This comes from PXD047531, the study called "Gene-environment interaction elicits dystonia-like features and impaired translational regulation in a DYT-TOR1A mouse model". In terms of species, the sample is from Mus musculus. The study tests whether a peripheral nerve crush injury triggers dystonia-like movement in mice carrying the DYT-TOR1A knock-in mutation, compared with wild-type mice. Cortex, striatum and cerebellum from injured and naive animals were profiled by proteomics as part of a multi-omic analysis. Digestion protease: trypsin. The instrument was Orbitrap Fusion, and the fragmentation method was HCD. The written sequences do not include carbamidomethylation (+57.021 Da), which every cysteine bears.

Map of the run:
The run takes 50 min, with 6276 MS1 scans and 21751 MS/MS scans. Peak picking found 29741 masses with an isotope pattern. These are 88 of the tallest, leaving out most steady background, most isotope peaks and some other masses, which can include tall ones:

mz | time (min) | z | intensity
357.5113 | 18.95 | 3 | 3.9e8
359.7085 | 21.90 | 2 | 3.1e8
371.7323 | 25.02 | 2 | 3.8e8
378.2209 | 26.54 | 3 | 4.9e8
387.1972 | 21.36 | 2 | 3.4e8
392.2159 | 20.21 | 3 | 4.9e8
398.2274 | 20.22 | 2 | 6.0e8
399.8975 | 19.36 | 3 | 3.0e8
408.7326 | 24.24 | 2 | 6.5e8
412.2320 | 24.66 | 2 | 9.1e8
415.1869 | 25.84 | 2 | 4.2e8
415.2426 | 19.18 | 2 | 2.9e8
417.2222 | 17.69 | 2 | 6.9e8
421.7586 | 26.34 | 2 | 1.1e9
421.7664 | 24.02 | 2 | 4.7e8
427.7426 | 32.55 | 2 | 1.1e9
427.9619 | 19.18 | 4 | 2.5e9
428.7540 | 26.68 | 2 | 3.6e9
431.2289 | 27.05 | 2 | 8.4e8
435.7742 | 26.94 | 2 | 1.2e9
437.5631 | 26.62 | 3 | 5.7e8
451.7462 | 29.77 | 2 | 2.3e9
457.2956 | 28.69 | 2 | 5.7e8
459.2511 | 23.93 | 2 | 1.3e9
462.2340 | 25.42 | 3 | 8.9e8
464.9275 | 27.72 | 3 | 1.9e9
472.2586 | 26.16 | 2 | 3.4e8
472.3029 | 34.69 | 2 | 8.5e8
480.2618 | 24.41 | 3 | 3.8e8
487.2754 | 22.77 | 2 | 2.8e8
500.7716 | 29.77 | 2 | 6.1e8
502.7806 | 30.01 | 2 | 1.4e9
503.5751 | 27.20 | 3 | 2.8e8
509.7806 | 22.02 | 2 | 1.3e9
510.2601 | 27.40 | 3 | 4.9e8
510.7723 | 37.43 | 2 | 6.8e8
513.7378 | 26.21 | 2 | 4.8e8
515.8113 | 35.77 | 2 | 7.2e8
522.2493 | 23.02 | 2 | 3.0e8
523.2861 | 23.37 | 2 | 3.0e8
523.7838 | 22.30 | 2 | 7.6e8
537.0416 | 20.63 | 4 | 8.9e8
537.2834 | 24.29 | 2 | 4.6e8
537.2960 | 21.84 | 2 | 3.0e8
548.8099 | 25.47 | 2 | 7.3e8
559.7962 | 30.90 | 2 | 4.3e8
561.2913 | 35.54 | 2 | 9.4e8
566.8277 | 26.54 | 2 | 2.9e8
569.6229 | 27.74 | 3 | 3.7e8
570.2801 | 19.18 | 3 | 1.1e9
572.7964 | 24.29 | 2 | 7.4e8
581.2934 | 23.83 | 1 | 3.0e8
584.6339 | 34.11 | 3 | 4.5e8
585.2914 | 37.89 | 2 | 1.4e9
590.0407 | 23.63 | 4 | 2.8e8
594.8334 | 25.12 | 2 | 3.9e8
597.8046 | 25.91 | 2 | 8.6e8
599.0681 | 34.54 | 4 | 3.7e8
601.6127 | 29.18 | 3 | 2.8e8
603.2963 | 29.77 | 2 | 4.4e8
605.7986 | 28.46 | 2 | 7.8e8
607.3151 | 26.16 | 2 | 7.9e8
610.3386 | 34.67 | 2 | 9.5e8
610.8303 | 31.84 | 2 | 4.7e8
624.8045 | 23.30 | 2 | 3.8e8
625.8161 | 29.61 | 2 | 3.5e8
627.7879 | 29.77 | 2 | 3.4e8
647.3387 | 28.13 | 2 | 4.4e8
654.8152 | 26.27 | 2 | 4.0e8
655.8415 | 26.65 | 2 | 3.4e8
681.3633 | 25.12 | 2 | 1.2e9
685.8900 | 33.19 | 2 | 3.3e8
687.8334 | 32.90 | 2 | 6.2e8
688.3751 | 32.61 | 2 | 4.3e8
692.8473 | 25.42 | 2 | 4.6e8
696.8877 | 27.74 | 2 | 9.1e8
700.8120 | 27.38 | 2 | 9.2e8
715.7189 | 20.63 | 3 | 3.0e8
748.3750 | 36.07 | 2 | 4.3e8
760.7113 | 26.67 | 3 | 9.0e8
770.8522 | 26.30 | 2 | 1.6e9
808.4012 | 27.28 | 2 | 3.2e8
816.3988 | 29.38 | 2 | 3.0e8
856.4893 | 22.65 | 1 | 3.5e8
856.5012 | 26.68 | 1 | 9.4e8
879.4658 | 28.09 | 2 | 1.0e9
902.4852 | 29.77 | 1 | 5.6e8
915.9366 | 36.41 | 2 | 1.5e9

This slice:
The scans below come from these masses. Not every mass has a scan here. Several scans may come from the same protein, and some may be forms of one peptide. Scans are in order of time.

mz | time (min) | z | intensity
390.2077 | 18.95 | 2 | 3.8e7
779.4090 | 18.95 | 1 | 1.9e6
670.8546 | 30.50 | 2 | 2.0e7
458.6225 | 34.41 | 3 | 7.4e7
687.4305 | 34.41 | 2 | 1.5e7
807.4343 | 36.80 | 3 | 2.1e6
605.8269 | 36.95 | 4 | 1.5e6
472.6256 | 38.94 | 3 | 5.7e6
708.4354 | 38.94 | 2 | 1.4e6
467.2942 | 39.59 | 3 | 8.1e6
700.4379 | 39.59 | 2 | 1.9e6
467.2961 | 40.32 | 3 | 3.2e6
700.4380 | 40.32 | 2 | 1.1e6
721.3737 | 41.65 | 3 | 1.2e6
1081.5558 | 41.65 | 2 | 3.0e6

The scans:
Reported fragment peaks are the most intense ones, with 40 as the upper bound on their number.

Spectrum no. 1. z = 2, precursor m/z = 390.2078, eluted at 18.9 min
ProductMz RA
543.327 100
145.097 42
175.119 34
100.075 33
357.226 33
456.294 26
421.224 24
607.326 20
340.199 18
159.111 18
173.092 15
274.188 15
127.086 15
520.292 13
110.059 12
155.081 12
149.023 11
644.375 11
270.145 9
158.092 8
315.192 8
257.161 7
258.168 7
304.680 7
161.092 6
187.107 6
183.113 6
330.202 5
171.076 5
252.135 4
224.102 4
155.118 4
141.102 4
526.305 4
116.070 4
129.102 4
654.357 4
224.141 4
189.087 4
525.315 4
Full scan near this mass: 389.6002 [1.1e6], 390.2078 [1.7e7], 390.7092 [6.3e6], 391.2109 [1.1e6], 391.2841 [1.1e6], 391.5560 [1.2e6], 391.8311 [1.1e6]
Identified fragments:
ion	m/z
y1+ +R	175.119
y2+ +V	274.188
y3+ +M[+15.9949]	421.224
y4+ +V	520.292
y5+ +S	607.326
b2+ +AT	173.092
y1-NH3+	158.092
y2-NH3+	257.161
y3-CH4SO+	357.226
y4-CH4SO+	456.294
y4-NH3++	252.135
y5-CH4SO+	543.327
y6-CH4SO+	644.375
b2-H2O+	155.081
a2+	145.097
Rank 1: ATSVM[+15.9949]VR [high, 99%]

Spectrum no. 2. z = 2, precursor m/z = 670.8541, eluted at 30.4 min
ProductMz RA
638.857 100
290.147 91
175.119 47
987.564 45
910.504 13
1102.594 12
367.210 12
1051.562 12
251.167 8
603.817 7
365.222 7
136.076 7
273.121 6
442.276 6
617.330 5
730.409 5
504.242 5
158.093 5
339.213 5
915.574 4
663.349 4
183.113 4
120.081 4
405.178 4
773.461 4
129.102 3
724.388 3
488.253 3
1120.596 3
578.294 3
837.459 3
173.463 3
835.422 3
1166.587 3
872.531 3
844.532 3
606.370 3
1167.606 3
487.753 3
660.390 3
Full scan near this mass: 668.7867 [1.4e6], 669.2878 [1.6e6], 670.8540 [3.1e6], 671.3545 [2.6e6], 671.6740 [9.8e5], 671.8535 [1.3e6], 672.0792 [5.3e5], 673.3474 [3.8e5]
Identified fragments:
ion	m/z
y1+ +R	175.119
y2+ +D	290.147
y3+ +D	405.178
y4+ +V	504.242
y5+ +L	617.330
y6+ +L	730.409
y8++ +PM[+15.9949]	487.753
b3+ +[-17.0265]-QVR	367.210
b6+ +PM[+15.9949]L	724.388
b7+ +L	837.459
b9+ +VD	1051.562
b10+ +D	1166.587
y1-NH3+	158.093
y2-NH3+	273.121
y8-CH4SO+	910.504
b8-CH4SO+	872.531
b9-CH4SO+	987.564
b10-CH4SO+	1102.594
a2+	183.113
a3+	339.213
p-CH4SO++	638.857
y8++ isotope	488.253
Rank 1: [-17.0265]-QVRPM[+15.9949]LLVDDR [high, 99%]

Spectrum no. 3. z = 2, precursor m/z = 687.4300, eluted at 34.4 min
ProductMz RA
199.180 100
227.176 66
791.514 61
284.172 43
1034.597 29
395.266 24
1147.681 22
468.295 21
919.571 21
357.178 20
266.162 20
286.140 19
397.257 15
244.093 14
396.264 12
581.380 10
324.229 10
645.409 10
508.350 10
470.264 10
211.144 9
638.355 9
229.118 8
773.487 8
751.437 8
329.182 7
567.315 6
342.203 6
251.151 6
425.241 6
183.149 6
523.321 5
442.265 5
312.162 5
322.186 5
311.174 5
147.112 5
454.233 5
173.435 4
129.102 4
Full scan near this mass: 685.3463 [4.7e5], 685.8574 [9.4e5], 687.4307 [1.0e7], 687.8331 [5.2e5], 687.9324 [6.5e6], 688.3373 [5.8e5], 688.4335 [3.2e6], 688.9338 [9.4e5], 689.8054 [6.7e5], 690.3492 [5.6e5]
Identified fragments:
ion	m/z
y1+ +K	147.112
y2+ +H	284.172
y3+ +I	397.257
y4+ +A	468.295
y5+ +I	581.380
y7+ +PL	791.514
y7++	396.264
y9+ +GA	919.571
y10+ +D	1034.597
y11+ +L	1147.681
b2+ +LL	227.176
y1-H2O+	129.102
y2-H2O+	266.162
a2+	199.180
int PL-CO	183.149
int PL	211.144
int LD	229.118
int DGA	244.093
int IH	251.151
int LDG	286.140
int AIH	322.186
int PLI	324.229
int LLD	342.203
int LDGA	357.178
int APLI	395.266
int PLIAI	508.350
int PLIAIH	645.409
Rank 1: LLLDGAPLIAIHK [high, 99%]

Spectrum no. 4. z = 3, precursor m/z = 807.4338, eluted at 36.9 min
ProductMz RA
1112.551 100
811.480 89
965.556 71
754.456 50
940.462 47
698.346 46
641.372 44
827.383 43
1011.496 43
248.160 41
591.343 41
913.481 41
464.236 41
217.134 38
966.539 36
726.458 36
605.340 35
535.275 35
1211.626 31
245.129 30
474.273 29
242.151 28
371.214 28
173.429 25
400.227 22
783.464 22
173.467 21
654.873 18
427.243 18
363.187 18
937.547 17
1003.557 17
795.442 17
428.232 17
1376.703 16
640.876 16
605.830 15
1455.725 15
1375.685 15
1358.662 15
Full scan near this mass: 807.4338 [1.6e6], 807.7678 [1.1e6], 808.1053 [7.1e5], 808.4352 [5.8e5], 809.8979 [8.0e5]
Identified fragments:
ion	m/z
y2+ +TK	248.160
y3+ +D	363.187
y4+ +T	464.236
y5+ +A	535.275
y6+ +Y	698.346
y7+ +E	827.383
y8+ +L	940.462
y9+ +A	1011.496
y10+ +T	1112.551
y11+ +V	1211.626
y12+ +F	1358.662
y13+ +P	1455.725
b3+ +RKD	400.227
b6+ +GLA	641.372
b7+ +L	754.456
b8+ +G	811.480
b10+ +PG	965.556
b12++ +PF	605.340
b13++ +V	654.873
b10-H2O++	474.273
a7+	726.458
int PF-CO	217.134
int GLA	242.151
int PF	245.129
Rank 1: RKDGLALGPGPFVTALEYATDTK [high, 99%]

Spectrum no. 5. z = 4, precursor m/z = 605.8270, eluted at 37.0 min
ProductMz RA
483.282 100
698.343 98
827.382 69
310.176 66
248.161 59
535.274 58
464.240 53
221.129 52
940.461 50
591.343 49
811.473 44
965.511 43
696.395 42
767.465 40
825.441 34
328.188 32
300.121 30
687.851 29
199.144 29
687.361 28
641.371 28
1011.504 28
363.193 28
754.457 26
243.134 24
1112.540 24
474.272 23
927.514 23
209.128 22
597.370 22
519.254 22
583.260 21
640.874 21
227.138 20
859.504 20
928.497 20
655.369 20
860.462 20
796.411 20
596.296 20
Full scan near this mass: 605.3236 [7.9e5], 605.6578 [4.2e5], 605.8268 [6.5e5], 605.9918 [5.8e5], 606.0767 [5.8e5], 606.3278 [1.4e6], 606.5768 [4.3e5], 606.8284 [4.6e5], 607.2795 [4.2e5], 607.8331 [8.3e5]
Same neutral mass as scan 4, at another charge and at about the same time. Recurring here: scan 4's y3+, y4+, y5+, y6+, y7+, y8+, y9+ and y10+.
Identified fragments:
ion	m/z
y2+ +TK	248.161
y3+ +D	363.193
y4+ +T	464.240
y5+ +A	535.274
y6+ +Y	698.343
y7+ +E	827.382
y8+ +L	940.461
y9+ +A	1011.504
y10+ +T	1112.540
b6+	641.371
b7+ +L	754.457
b8+ +G	811.473
b10++ +PG	483.282
y15-H2O++	796.411
b10-H2O++	474.272
b14-H2O++	696.395
int LE	243.134
Rank 1: RKDGLALGPGPFVTALEYATDTK [high, 99%]

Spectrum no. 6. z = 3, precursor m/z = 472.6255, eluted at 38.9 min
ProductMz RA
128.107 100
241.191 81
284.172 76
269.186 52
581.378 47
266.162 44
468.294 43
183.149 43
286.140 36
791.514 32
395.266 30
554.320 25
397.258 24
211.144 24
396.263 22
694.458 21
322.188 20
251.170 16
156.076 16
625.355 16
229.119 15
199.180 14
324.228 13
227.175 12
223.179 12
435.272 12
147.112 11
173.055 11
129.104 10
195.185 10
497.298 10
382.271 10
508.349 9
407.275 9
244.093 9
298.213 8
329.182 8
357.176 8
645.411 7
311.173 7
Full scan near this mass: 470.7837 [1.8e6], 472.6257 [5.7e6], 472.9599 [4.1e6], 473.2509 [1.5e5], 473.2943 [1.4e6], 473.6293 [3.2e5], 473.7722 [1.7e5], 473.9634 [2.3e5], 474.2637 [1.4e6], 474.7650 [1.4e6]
Compared with scan 3, the neutral mass is about 42.01 Da heavier. Recurring here: scan 3's y1+, y2+, y3+, y4+, y5+, y7+ and y7++. Shifted by that mass: that scan's b2+ to 269.186.
Identified fragments:
ion	m/z
y1+ +K	147.112
y2+ +H	284.172
y3+ +I	397.258
y4+ +A	468.294
y5+ +I	581.378
y6+ +L	694.458
y7+ +P	791.514
y7++	396.263
b2+ +[+42.0106]-LL	269.186
b3+ +L	382.271
b4+ +D	497.298
b5+ +G	554.320
b6+ +A	625.355
y1-H2O+	129.104
y2-H2O+	266.162
a1+	128.107
a2+	241.191
int DG	173.055
int PL-CO	183.149
int LL-CO	199.180
int PL	211.144
int LL	227.175
int LD	229.119
int DGA	244.093
int LDG	286.140
int LIA	298.213
int AIH	322.188
int PLI	324.228
int LDGA	357.176
int APLI	395.266
int IAIH	435.272
int PLIAI	508.349
int PLIAIH	645.411
Rank 1: [+42.0106]-LLLDGAPLIAIHK [fairly high, 90%]

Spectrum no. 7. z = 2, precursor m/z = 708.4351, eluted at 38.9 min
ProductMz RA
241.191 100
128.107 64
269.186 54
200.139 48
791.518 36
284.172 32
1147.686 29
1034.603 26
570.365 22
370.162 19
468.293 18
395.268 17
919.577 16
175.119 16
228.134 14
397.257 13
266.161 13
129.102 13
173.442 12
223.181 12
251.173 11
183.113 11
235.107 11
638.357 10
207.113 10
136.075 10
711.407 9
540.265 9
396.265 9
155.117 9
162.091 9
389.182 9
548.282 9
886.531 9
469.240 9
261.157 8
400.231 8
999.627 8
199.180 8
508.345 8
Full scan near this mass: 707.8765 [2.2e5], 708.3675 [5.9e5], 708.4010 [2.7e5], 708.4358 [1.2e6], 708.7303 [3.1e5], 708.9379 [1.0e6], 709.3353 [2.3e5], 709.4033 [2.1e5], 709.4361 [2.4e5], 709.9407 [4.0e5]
The same neutral mass as scan 6, in a different charge state and at about the same time. The peaks in common include scan 6's b2+, y2+, y3+, y4+, y7+ and y7++.
Identified fragments:
ion	m/z
y2+ +HK	284.172
y3+ +I	397.257
y4+ +A	468.293
y7+ +PLI	791.518
y7++	396.265
y9+ +GA	919.577
y10+ +D	1034.603
y11+ +L	1147.686
b2+ +[+42.0106]-LL	269.186
y1-H2O+	129.102
y2-H2O+	266.161
b2-H2O+	251.173
a1+	128.107
a2+	241.191
int APLI	395.268
Rank 1: [+42.0106]-LLLDGAPLIAIHK [medium, 80%]

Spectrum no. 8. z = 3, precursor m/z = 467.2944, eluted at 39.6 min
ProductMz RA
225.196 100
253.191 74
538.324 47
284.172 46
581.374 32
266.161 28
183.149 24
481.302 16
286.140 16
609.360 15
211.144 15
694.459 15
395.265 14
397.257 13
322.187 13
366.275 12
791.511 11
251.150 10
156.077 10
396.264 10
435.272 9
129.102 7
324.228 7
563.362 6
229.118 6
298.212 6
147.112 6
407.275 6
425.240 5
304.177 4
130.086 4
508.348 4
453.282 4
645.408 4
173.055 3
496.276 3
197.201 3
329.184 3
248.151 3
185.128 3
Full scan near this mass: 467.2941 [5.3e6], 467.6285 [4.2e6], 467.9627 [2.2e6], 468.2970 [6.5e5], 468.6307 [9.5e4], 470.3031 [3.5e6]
Relative to scan 3, this peptide measures about 26.02 Da heavier. Recurring here: that scan's y1+, y2+, y3+, y5+, y7+ and y7++. Moved by the same mass: scan 3's b2+ to 253.191.
Identified fragments:
ion	m/z
y1+ +K	147.112
y2+ +H	284.172
y3+ +I	397.257
y5+ +IA	581.374
y6+ +L	694.459
y7+ +P	791.511
y7++	396.264
b2+ +[+26.0157]-LL	253.191
b3+ +L	366.275
b4+ +D	481.302
b5+ +G	538.324
b6+ +A	609.360
y1-H2O+	129.102
y1-NH3+	130.086
y2-H2O+	266.161
a2+	225.196
int DG	173.055
int PL-CO	183.149
int IA	185.128
int PL	211.144
int LD	229.118
int IH	251.150
int LDG	286.140
int LIA	298.212
int AIH	322.187
int PLI	324.228
int APLI	395.265
int IAIH	435.272
int PLIAI	508.348
int PLIAIH	645.408
Rank 1: [+26.0157]-LLLDGAPLIAIHK [fairly high, 90%]

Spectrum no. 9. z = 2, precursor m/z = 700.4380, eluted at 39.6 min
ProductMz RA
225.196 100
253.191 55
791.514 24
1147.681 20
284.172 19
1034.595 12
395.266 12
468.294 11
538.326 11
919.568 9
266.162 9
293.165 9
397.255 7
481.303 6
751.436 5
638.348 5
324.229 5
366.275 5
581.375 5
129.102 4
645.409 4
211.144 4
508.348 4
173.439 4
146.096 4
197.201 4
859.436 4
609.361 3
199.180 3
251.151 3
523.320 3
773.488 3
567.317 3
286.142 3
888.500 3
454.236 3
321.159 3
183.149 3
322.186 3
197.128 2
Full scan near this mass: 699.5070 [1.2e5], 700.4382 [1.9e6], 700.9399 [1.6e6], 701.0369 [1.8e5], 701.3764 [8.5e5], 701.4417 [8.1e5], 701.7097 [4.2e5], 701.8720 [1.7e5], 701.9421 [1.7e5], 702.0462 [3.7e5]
Same neutral mass as scan 8, in a different charge state and at about the same time. Shared peaks include that scan's b3+, b4+, b5+, b6+, y2+, y3+, y5+ and y7+.
Identified fragments:
ion	m/z
y2+ +HK	284.172
y3+ +I	397.255
y4+ +A	468.294
y5+ +I	581.375
y7+ +PL	791.514
y9+ +GA	919.568
y10+ +D	1034.595
y11+ +L	1147.681
b2+ +[+26.0157]-LL	253.191
b3+ +L	366.275
b4+ +D	481.303
b5+ +G	538.326
b6+ +A	609.361
y1-H2O+	129.102
y2-H2O+	266.162
a2+	225.196
int PL-CO	183.149
int PL	211.144
int IH	251.151
int LDG	286.142
int AIH	322.186
int PLI	324.229
int APLI	395.266
int PLIAI	508.348
int PLIAIH	645.409
Rank 1: [+26.0157]-LLLDGAPLIAIHK [fairly high, 85%]

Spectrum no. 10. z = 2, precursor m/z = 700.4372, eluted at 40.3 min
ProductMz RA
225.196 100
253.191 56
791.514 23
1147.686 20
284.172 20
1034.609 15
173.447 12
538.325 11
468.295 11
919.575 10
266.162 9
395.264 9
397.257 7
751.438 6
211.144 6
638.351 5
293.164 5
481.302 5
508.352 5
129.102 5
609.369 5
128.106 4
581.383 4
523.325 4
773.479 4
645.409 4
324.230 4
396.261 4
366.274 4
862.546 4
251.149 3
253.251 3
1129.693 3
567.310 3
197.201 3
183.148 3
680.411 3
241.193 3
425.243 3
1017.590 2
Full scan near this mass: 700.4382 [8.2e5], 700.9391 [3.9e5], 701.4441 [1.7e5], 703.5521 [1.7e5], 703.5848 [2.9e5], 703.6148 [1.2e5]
The same neutral mass as scan 8, in a different charge state. Shared peaks include scan 8's b4+, b5+, b6+, y2+, y3+, y5+, y7+ and y7++.
Identified fragments:
ion	m/z
y2+ +HK	284.172
y3+ +I	397.257
y4+ +A	468.295
y5+ +I	581.383
y7+ +PL	791.514
y7++	396.261
y8+ +A	862.546
y9+ +G	919.575
y10+ +D	1034.609
y11+ +L	1147.686
b2+ +[+26.0157]-LL	253.191
b3+ +L	366.274
b4+ +D	481.302
b5+ +G	538.325
b6+ +A	609.369
y1-H2O+	129.102
y2-H2O+	266.162
y10-NH3+	1017.590
a2+	225.196
int PL-CO	183.148
int PL	211.144
int IH	251.149
int PLI	324.230
int APLI	395.264
int PLIAI	508.352
int PLIAIH	645.409
Rank 1: [+26.0157]-LLLDGAPLIAIHK [fairly high, 85%]

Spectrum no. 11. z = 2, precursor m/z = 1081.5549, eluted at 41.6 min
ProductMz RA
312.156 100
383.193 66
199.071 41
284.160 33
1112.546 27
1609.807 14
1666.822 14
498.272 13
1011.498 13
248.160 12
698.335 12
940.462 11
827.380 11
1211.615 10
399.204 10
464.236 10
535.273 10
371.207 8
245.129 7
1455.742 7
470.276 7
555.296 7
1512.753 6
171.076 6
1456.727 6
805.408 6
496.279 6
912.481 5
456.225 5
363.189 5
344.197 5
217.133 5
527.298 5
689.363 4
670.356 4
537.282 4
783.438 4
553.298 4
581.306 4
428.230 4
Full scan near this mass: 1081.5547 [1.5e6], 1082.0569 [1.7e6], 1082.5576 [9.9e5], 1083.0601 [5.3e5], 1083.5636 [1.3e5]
Against scan 5, this peptide measures about 258.18 Da lighter. Recurring here: scan 5's y3+, y4+, y5+, y6+, y7+, y8+, y9+ and y10+. Shifted by that mass: scan 5's b6+ to 383.193 (b4+ here), b7+ to 496.279 (b5+ here), b8+ to 553.298 (b6+ here).
Identified fragments:
ion	m/z
y2+ +TK	248.160
y3+ +D	363.189
y4+ +T	464.236
y5+ +A	535.273
y6+ +Y	698.335
y7+ +E	827.380
y8+ +L	940.462
y9+ +A	1011.498
y10+ +T	1112.546
y11+ +V	1211.615
y13+ +PF	1455.742
y14+ +G	1512.753
y15+ +P	1609.807
y15++	805.408
y16+ +G	1666.822
b2+ +[+26.0157]-DG	199.071
b3+ +L	312.156
b4+ +A	383.193
b5+ +L	496.279
b6+ +G	553.298
b8-H2O+	689.363
a2+	171.076
a3+	284.160
int PF-CO	217.133
int PF	245.129
int PFV	344.197
int PGPF	399.204
int PGPFV	498.272
Rank 1: [+26.0157]-DGLALGPGPFVTALEYATDTK [fairly high, 90%]

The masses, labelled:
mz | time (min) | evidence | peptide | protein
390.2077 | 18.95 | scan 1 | ATSVM[+15.9949]VR | Hdhd2
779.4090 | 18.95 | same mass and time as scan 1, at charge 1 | ATSVM[+15.9949]VR | Hdhd2
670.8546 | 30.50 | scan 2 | [-17.0265]-QVRPM[+15.9949]LLVDDR | Hdhd2
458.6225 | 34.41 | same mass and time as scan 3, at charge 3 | LLLDGAPLIAIHK | Hdhd2
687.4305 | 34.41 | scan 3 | LLLDGAPLIAIHK | Hdhd2
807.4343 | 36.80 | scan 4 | RKDGLALGPGPFVTALEYATDTK | Hdhd2
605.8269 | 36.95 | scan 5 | RKDGLALGPGPFVTALEYATDTK | Hdhd2
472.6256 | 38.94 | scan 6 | [+42.0106]-LLLDGAPLIAIHK | Hdhd2
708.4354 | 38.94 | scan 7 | [+42.0106]-LLLDGAPLIAIHK (uncertain) | Hdhd2, if the peptide is right
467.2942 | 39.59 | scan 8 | [+26.0157]-LLLDGAPLIAIHK | Hdhd2
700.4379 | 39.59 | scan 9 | [+26.0157]-LLLDGAPLIAIHK | Hdhd2
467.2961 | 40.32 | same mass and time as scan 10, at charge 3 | [+26.0157]-LLLDGAPLIAIHK | Hdhd2
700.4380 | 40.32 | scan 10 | [+26.0157]-LLLDGAPLIAIHK | Hdhd2
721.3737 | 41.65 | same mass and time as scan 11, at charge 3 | [+26.0157]-DGLALGPGPFVTALEYATDTK | Hdhd2
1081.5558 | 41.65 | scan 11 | [+26.0157]-DGLALGPGPFVTALEYATDTK | Hdhd2

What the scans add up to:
- Scans 1, 2, 3, 4, 5, 6, 8, 9, 10 and 11: 5 peptides of Haloacid dehalogenase-like hydrolase domain-containing protein 2 (Hdhd2, Q3UGR5). These scans cover residues 37-43, 87-97, 133-145 and 151-173 of its 259 residues. Scan 7 may belong here too.